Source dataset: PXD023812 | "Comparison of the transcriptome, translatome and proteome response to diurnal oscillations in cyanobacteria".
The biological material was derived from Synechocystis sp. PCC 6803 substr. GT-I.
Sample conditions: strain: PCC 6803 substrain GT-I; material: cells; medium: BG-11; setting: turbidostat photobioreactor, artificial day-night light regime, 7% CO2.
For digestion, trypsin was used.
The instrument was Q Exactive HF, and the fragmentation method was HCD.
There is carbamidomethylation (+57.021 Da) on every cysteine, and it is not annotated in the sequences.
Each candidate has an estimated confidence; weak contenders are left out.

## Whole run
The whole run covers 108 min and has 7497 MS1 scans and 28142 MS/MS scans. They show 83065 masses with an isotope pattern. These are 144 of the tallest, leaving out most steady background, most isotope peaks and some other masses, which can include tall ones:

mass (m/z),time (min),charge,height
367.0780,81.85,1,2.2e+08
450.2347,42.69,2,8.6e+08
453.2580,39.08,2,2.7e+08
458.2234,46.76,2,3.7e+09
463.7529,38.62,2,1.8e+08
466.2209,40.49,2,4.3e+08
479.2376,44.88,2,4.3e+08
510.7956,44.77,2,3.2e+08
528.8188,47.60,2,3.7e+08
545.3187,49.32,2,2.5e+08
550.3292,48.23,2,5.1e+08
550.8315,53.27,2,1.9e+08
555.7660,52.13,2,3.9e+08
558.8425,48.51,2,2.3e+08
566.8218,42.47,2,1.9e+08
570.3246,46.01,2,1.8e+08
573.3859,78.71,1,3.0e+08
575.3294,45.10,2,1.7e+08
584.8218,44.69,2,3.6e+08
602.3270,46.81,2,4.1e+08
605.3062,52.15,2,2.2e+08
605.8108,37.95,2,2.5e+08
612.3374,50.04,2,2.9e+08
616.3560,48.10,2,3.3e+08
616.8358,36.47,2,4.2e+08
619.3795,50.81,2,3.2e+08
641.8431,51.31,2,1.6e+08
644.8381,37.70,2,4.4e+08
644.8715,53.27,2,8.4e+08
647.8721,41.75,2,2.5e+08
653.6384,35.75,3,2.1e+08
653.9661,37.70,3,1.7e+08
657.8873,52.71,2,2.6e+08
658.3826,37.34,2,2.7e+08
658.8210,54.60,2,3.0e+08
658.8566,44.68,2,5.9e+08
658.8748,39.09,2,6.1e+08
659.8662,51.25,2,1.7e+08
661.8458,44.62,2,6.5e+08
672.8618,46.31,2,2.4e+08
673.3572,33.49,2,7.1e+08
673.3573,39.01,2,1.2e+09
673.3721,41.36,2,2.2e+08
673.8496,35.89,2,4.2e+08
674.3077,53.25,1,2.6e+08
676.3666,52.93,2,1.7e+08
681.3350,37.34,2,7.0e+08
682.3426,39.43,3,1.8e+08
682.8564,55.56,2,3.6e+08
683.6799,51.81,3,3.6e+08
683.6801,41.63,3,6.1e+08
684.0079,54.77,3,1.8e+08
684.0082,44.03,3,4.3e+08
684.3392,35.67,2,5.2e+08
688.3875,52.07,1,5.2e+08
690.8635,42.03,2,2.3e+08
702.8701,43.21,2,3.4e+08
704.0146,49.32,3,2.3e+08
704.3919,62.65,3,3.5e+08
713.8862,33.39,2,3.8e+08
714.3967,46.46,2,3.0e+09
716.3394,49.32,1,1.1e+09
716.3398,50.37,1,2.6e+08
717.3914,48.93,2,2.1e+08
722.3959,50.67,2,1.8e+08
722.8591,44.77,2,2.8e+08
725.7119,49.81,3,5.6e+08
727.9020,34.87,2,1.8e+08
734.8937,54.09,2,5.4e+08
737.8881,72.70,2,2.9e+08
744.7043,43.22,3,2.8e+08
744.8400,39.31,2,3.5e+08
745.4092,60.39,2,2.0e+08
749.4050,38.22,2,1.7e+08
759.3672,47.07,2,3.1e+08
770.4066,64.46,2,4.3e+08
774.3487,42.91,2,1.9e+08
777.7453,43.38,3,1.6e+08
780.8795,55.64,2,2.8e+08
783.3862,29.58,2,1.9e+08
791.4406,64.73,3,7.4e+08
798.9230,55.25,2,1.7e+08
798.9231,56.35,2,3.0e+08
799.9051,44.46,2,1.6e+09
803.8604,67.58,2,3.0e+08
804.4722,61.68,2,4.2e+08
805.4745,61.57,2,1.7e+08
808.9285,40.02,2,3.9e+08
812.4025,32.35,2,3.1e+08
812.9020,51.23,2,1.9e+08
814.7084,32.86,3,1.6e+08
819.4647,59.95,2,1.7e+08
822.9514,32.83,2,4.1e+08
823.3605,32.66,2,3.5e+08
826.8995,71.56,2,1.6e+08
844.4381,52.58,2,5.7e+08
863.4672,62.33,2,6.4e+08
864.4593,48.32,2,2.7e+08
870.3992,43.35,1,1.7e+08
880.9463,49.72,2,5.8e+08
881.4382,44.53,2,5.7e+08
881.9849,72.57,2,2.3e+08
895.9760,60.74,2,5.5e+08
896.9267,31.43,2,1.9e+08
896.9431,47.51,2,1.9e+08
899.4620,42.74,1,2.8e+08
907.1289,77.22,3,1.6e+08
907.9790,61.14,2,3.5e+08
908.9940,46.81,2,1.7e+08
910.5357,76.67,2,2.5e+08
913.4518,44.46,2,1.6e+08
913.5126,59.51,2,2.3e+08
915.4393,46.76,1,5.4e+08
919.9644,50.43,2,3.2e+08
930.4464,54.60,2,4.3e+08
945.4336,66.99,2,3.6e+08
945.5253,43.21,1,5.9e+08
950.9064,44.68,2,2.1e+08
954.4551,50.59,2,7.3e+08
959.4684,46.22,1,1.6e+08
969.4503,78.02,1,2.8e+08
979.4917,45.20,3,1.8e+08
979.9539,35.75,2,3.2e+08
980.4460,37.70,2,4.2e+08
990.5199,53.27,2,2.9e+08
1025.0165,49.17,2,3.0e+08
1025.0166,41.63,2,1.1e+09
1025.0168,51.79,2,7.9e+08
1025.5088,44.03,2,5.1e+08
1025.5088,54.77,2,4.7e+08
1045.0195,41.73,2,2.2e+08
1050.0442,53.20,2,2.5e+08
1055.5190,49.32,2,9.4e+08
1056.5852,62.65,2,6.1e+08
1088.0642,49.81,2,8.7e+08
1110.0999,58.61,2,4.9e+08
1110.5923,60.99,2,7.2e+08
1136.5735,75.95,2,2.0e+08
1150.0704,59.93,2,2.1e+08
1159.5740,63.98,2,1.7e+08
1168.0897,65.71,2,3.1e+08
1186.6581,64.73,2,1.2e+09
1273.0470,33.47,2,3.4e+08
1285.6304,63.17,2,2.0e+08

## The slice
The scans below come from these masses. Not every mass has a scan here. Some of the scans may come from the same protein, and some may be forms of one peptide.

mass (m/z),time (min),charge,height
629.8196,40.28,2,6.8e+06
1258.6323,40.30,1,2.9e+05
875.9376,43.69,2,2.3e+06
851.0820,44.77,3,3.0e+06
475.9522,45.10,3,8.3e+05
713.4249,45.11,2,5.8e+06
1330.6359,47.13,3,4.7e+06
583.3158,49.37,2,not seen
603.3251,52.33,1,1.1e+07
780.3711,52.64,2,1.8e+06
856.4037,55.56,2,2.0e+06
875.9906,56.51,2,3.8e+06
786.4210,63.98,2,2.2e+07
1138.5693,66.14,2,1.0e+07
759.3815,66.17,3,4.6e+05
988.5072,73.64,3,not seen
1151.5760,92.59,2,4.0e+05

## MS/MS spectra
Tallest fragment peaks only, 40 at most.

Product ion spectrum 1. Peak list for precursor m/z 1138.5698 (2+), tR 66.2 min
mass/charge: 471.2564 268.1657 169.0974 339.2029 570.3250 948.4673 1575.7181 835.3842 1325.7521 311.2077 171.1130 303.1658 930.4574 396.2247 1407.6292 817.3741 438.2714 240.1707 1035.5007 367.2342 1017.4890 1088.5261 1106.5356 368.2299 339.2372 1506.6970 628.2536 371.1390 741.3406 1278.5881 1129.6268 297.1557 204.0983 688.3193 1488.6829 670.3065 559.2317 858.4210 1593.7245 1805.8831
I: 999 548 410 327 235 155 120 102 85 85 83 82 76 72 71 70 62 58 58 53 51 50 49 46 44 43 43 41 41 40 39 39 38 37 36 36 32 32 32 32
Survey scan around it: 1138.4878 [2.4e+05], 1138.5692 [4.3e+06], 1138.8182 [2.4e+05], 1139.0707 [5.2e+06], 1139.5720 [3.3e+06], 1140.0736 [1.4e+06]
Fragment annotation:
204.0983: y_3 +AGG
303.1658: y_4 +V
471.2564: y_6 +PA
570.3250: y_7 +V
835.3842: b_8
948.4673: b_9 +L
1035.5007: b_10 +S
1106.5356: b_11 +A
1278.5881: b_13 +GD
1407.6292: b_14 +E
1506.6970: b_15 +V
1593.7245: b_16 +S
1805.8831: b_18 +IV
817.3741: b_8-H2O
930.4574: b_9-H2O
1017.4890: b_10-H2O
1088.5261: b_11-H2O
1488.6829: b_15-H2O
1575.7181: b_16-H2O
169.0974: int. PA
171.1130: int. AV
268.1657: int. VPA
339.2029: int. PAVA
367.2342: int. VPAV
396.2247: int. PAVAG
Proposed sequence: FLEGTDTALSAGDEVSIVPAVAGG [99%]
From: Putative sulfur carrier protein slr0821 (slr0821, P74060)

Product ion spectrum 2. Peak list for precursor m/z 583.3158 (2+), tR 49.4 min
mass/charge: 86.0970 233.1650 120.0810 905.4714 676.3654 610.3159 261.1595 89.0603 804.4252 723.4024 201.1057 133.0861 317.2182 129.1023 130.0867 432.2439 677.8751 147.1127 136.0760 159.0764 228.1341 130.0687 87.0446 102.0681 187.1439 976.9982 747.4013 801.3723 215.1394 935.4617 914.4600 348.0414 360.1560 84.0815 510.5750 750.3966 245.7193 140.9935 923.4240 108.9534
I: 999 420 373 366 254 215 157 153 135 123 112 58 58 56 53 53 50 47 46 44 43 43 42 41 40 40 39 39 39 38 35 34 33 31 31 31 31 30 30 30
Fragment annotation:
147.1127: y_1 +K
317.2182: y_3 +GL
432.2439: y_4 +N[+0.9840]
676.3654: y_6 +PF
747.4013: y_7 +A
804.4252: y_8 +G
905.4714: y_9 +T
261.1595: b_2 +FL
129.1023: y_1-H2O
130.0867: y_1-NH3
233.1650: a_2
159.0764: int. TG
187.1439: int. LT-CO
215.1394: int. LT
360.1560: int. PFN[+0.9840]
84.0815: K-NH3 immonium
86.0970: L/I immonium
120.0810: F immonium
Proposed sequence: FLTGAPFN[+0.9840]GLK [99%]
From: Zeta-carotene desaturase (crtQ, P74306)

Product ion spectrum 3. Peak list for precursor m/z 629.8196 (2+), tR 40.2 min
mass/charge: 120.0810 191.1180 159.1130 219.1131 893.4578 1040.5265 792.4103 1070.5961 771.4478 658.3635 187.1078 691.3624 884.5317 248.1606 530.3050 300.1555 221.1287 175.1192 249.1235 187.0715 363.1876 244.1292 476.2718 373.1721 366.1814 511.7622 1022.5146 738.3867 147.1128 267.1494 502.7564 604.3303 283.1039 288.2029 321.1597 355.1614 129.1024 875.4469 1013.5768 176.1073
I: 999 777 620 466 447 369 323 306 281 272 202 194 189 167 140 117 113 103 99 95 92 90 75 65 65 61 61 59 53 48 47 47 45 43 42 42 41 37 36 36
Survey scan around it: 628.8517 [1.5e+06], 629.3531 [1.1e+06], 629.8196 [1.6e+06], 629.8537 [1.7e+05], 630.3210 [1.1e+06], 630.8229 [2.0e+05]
Fragment annotation:
147.1128: y_1 +K
248.1606: y_2 +T
363.1876: y_3 +D
476.2718: y_4 +L
604.3303: y_5 +Q
691.3624: y_6 +S
792.4103: y_7 +T
893.4578: y_8 +T
1040.5265: y_9 +F
219.1131: b_2 +AF
366.1814: b_3 +F
129.1024: y_1-H2O
875.4469: y_8-H2O
1022.5146: y_9-H2O
511.7622: y_9-H2O++
191.1180: a_2
221.1287: int. FT-CO
249.1235: int. FT
120.0810: F immonium
Proposed sequence: AFFTTSQLDTK [99%]
From: Zeta-carotene desaturase (crtQ, P74306)
Apparently also in the isolation window: SVGELLQNQIR/2 at m/z 628.85, with y_1 175.1192, b_2 187.1078, b_3 244.1292, y_2 288.2029, b_4 373.1721, y_4 530.3050, y_5 658.3635, y_6 771.4478, y_7 884.5317, y_8 1013.5768, y_9 1070.5961

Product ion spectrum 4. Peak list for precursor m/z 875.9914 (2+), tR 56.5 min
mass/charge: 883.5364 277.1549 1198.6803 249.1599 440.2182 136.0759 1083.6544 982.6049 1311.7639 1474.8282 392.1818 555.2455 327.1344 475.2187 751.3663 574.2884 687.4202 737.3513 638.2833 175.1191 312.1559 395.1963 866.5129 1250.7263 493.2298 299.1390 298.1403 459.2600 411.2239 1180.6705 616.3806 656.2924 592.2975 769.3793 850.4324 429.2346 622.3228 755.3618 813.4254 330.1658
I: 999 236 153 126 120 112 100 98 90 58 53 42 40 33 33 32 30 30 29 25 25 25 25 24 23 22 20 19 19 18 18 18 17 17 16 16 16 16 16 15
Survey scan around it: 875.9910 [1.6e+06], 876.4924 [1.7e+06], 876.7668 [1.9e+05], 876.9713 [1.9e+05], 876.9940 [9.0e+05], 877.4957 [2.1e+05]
Fragment annotation:
175.1191: y_1 +R
616.3806: y_5
687.4202: y_6 +A
883.5364: y_8 +PV
982.6049: y_9 +V
1083.6544: y_10 +T
1198.6803: y_11 +D
1311.7639: y_12 +L
1474.8282: y_13 +Y
277.1549: b_2 +IY
440.2182: b_3 +Y
769.3793: b_6 +LDT
866.5129: y_8-NH3
1180.6705: y_11-H2O
751.3663: b_6-H2O
850.4324: b_7-H2O
249.1599: a_2
299.1390: int. YY-CO
312.1559: int. LDT-H2O
327.1344: int. YY
330.1658: int. LDT
392.1818: int. YLD
429.2346: int. LDTV
493.2298: int. YLDT
555.2455: int. YYLD
136.0759: Y immonium
Proposed sequence: IYYLDTVPVATVQLR [99%]
From: Zeta-carotene desaturase (crtQ, P74306)

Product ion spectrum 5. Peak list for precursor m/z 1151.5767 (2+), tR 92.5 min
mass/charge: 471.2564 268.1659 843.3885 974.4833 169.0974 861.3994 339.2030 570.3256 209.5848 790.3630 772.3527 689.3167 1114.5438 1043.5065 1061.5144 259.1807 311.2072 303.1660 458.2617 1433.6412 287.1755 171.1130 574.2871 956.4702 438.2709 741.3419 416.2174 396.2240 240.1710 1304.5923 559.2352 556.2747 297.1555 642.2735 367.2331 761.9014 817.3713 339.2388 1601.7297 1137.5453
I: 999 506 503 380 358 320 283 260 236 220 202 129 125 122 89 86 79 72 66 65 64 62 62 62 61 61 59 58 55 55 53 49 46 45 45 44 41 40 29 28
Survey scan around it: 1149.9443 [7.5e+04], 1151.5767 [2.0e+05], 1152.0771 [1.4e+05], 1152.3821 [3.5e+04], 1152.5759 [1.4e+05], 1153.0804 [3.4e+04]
Against scan 1, this peptide measures about 26.01 Da heavier. Recurring here: that scan's y_4, y_6 and y_7. Moved by the same mass: scan 1's b_8 to 861.3994, b_9 to 974.4833, b_10 to 1061.5144, b_13 to 1304.5923, b_14 to 1433.6412.
Fragment annotation:
303.1660: y_4
471.2564: y_6 +PA
570.3256: y_7 +V
287.1755: b_2 +[+26.0157]-FL
416.2174: b_3 +E
574.2871: b_5 +GT
689.3167: b_6 +D
790.3630: b_7 +T
861.3994: b_8 +A
974.4833: b_9 +L
1061.5144: b_10 +S
1304.5923: b_13 +AGD
1433.6412: b_14 +E
556.2747: b_5-H2O
772.3527: b_7-H2O
843.3885: b_8-H2O
956.4702: b_9-H2O
1043.5065: b_10-H2O
1114.5438: b_11-H2O
1601.7297: b_16-H2O
259.1807: a_2
169.0974: int. PA
171.1130: int. AV
268.1659: int. VPA
339.2030: int. PAVA
367.2331: int. VPAV
396.2240: int. PAVAG
Proposed sequence: [+26.0157]-FLEGTDTALSAGDEVSIVPAVAGG [85%]
From: Putative sulfur carrier protein slr0821 (slr0821, P74060)

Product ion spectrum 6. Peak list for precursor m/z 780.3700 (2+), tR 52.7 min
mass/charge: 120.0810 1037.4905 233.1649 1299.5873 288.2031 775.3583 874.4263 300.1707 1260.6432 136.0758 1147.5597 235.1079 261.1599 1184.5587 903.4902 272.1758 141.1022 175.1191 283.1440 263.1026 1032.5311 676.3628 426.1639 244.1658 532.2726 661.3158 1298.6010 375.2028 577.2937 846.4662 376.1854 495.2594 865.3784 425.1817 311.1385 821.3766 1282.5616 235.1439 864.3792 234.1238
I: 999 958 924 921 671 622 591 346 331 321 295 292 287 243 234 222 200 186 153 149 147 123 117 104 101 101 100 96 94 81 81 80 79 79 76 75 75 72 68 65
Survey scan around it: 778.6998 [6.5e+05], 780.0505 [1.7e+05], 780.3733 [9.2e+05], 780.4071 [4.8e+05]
Fragment annotation:
175.1191: y_1 +R
288.2031: y_2 +I
532.2726: y_4 +ED
661.3158: y_5 +E
775.3583: y_6 +N
874.4263: y_7 +V
1037.4905: y_8 +Y
1184.5587: y_9 +F
1299.5873: y_10 +N[+0.9840]
261.1599: b_2 +FL
376.1854: b_3 +N[+0.9840]
1282.5616: y_10-NH3
233.1649: a_2
235.1079: int. N[+0.9840]F-CO
263.1026: int. N[+0.9840]F
283.1440: int. FY-CO
311.1385: int. FY
426.1639: int. N[+0.9840]FY
120.0810: F immonium
136.0758: Y immonium
Proposed sequence: FLN[+0.9840]FYVNEEDIR [99%]
From: Putative sulfur carrier protein slr0821 (slr0821, P74060)

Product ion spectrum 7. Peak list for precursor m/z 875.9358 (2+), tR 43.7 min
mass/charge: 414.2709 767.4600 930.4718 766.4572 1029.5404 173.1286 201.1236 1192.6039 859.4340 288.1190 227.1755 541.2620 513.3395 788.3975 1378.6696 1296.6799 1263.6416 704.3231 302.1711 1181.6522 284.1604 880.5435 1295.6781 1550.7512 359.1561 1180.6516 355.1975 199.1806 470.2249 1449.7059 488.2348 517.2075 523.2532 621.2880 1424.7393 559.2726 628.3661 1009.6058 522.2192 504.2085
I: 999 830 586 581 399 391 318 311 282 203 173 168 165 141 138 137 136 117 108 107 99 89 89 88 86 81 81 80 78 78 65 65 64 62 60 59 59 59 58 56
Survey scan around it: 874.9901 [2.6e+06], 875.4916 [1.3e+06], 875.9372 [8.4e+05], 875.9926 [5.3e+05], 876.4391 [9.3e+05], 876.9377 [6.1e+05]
Fragment annotation:
414.2709: y_4
513.3395: y_5 +V
628.3661: y_6 +D
788.3975: y_7 +C
859.4340: y_8 +A
930.4718: y_9 +A
1029.5404: y_10 +V
1192.6039: y_11 +Y
1263.6416: y_12 +A
1378.6696: y_13 +D
1449.7059: y_14 +A
1550.7512: y_15 +T
201.1236: b_2 +TV
302.1711: b_3 +T
488.2348: b_5 +AD
559.2726: b_6 +A
284.1604: b_3-H2O
355.1975: b_4-H2O
470.2249: b_5-H2O
541.2620: b_6-H2O
704.3231: b_7-H2O
173.1286: a_2
288.1190: int. TAD
359.1561: int. TADA
Proposed sequence: TVTADAYVAACDVPGIK [99%]
From: Zeta-carotene desaturase (crtQ, P74306)

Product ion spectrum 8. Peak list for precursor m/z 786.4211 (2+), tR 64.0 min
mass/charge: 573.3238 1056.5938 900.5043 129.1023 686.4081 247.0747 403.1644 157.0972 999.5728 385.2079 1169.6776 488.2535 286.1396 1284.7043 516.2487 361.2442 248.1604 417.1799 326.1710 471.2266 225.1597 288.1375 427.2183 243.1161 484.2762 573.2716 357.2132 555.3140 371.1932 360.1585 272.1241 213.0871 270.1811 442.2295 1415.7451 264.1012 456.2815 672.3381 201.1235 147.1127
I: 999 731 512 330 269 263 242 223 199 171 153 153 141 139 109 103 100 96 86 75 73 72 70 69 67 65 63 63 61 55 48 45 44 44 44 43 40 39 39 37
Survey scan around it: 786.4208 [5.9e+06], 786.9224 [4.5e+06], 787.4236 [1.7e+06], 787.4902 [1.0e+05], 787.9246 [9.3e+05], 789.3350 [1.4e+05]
Fragment annotation:
147.1127: y_1 +K
248.1604: y_2 +T
361.2442: y_3 +L
573.3238: y_5 +PD
686.4081: y_6 +L
900.5043: y_8 +DV
999.5728: y_9 +V
1056.5938: y_10 +G
1169.6776: y_11 +L
1284.7043: y_12 +D
1415.7451: y_13 +M
157.0972: b_2 +GV
288.1375: b_3 +M
403.1644: b_4 +D
516.2487: b_5 +L
573.2716: b_6 +G
672.3381: b_7 +V
555.3140: y_5-H2O
129.1023: a_2
488.2535: a_5
213.0871: int. PD
247.0747: int. MD
270.1811: int. LGV
272.1241: int. GVD
286.1396: int. DLG
326.1710: int. LPD
360.1585: int. MDL
371.1932: int. GVDV
385.2079: int. DLGV
417.1799: int. MDLG
427.2183: int. PDLT
Proposed sequence: GVMDLGVDVLPDLTK [99%]
From: Glutamate--ammonia ligase (glnN, P77970)

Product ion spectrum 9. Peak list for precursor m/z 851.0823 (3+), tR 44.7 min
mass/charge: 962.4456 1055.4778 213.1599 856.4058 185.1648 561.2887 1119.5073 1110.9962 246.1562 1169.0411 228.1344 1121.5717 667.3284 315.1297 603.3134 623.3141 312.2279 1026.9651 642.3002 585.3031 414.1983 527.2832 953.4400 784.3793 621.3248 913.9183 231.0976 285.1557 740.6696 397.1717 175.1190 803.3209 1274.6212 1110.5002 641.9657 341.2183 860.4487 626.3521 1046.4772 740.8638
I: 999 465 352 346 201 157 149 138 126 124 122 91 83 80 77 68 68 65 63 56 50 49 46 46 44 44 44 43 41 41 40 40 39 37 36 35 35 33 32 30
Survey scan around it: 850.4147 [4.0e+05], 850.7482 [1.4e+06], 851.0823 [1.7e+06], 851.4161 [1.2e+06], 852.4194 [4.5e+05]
Fragment annotation:
175.1190: y_1 +R
246.1562: y_2 +A
623.3141: y_5 +TFE
1121.5717: y_10
561.2887: y_10++
667.3284: y_12++ +PN[+0.9840]
740.8638: y_13++ +F
784.3793: y_14++ +S
856.4058: y_16++ +GS
913.9183: y_17++ +D
962.4456: y_18++ +P
1026.9651: y_19++ +E
1055.4778: y_20++ +G
1119.5073: y_21++ +Q
1169.0411: y_22++ +V
213.1599: b_2 +VL
312.2279: b_3 +V
626.3521: b_6 +QGE
953.4400: y_18-H2O++
1046.4772: y_20-H2O++
1110.5002: y_21-H2O++
1110.9962: y_21-NH3++
185.1648: a_2
228.1344: int. VQ
285.1557: int. VQG
315.1297: int. QGE
341.2183: int. LVQ
414.1983: int. VQGE
Proposed sequence: VLVQGEPDGSSFPN[+0.9840]GGIRDTFEAR picked at isotope +2 [85%]
From: Glutamate--ammonia ligase (glnN, P77970)

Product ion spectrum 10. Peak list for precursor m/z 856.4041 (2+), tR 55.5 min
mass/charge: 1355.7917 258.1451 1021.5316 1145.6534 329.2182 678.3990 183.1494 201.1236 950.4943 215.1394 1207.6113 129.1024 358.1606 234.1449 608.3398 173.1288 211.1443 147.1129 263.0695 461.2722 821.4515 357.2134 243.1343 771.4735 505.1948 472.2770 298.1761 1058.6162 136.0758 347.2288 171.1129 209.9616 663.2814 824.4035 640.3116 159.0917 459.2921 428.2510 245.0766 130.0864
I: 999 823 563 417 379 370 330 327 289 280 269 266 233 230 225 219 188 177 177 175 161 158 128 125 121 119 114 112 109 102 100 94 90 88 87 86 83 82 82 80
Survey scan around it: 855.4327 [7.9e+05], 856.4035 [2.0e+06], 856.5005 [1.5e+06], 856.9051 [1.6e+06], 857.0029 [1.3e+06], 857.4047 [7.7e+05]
Fragment annotation:
147.1129: y_1 +K
234.1449: y_2 +S
347.2288: y_3 +L
461.2722: y_4 +N
608.3398: y_5 +F
821.4515: y_7 +NV
950.4943: y_8 +E
1021.5316: y_9 +A
1207.6113: y_10 +W
243.1343: b_2 +LE
358.1606: b_3 +D
505.1948: b_4 +M[+15.9949]
129.1024: y_1-H2O
130.0864: y_1-NH3
329.2182: y_3-H2O
215.1394: a_2
824.4035: prec-CH4SO++
159.0917: W immonium
Proposed sequence: LEDM[+15.9949]WAENVFNLSK [99%]
From: Glutamate--ammonia ligase (glnN, P77970)

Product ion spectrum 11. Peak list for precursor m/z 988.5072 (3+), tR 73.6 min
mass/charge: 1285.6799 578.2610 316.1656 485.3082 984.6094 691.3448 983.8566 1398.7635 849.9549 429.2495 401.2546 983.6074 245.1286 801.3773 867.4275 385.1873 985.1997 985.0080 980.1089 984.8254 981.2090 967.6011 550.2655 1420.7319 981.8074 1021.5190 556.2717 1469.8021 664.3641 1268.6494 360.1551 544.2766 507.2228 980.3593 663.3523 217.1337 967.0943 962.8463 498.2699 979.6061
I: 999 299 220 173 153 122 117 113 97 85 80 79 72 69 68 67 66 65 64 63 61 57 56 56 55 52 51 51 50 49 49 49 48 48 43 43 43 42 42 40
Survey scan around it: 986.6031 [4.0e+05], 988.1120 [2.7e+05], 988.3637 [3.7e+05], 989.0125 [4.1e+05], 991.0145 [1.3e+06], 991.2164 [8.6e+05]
Fragment annotation:
664.3641: y_5
1021.5190: y_8 +EEV
1420.7319: y_12
556.2717: b_6
Proposed sequence: LGANEAPPAIM[+15.9949]SVYLGTQLEEVFEQIK [60%]
From: Glutamate--ammonia ligase (glnN, P77970), if the peptide is right

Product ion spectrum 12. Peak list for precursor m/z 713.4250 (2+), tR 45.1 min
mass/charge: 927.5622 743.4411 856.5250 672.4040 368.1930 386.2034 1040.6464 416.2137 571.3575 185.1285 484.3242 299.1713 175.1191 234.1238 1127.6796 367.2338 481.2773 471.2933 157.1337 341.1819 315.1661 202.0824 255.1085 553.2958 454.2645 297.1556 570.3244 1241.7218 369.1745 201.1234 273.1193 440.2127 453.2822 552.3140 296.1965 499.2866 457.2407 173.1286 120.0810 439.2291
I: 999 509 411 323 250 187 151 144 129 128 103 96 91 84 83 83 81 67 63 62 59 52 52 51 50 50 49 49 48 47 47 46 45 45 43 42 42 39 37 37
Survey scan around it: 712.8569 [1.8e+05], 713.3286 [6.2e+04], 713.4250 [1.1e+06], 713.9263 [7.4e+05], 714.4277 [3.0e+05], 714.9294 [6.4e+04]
Fragment annotation:
175.1191: y_1 +R
484.3242: y_4 +PIV
571.3575: y_5 +S
672.4040: y_6 +T
743.4411: y_7 +A
856.5250: y_8 +L
927.5622: y_9 +A
1040.6464: y_10 +I
1127.6796: y_11 +S
1241.7218: y_12 +N
185.1285: b_2 +IA
299.1713: b_3 +N
386.2034: b_4 +S
499.2866: b_5 +I
570.3244: b_6 +A
368.1930: b_4-H2O
369.1745: b_4-NH3
481.2773: b_5-H2O
552.3140: b_6-H2O
553.2958: b_6-NH3
157.1337: a_2
471.2933: a_5
173.1286: int. SI-CO
201.1234: int. SI
202.0824: int. NS
255.1085: int. ANS-H2O
273.1193: int. ANS
297.1556: int. NSI-H2O
315.1661: int. NSI
Proposed sequence: IANSIALATSPIVR [99%]
From: Zeta-carotene desaturase (crtQ, P74306)

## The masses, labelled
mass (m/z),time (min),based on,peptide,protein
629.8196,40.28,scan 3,AFFTTSQLDTK,crtQ
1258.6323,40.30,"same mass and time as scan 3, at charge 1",AFFTTSQLDTK,crtQ
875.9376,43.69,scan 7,TVTADAYVAACDVPGIK,crtQ
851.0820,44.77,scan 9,VLVQGEPDGSSFPN[+0.9840]GGIRDTFEAR picked at isotope +2,glnN
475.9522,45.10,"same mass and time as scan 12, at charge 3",IANSIALATSPIVR,crtQ
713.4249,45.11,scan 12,IANSIALATSPIVR,crtQ
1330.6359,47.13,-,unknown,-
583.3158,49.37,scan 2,FLTGAPFN[+0.9840]GLK,crtQ
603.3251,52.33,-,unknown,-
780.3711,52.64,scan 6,FLN[+0.9840]FYVNEEDIR,slr0821
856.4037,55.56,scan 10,LEDM[+15.9949]WAENVFNLSK,glnN
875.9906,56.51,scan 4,IYYLDTVPVATVQLR,crtQ
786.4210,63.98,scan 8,GVMDLGVDVLPDLTK,glnN
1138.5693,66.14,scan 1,FLEGTDTALSAGDEVSIVPAVAGG,slr0821
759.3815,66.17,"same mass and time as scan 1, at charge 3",FLEGTDTALSAGDEVSIVPAVAGG,slr0821
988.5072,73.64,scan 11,LGANEAPPAIM[+15.9949]SVYLGTQLEEVFEQIK (uncertain),"glnN, if the peptide is right"
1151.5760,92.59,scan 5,[+26.0157]-FLEGTDTALSAGDEVSIVPAVAGG,slr0821

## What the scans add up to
- Scans 1, 5 and 6: 2 peptides of Putative sulfur carrier protein slr0821 (slr0821, P74060). These scans cover residues 74-109 of its 109 residues.
- Scans 2, 3, 4, 7 and 12: 5 peptides of Zeta-carotene desaturase (crtQ, P74306). These scans cover residues 100-121, 124-137, 270-286 and 303-317 of its 489 residues.
- Scans 8, 9 and 10: 3 peptides of Glutamate--ammonia ligase (glnN, P77970). These scans cover residues 28-41, 123-146 and 442-456 of its 724 residues. Scan 11 may belong here too.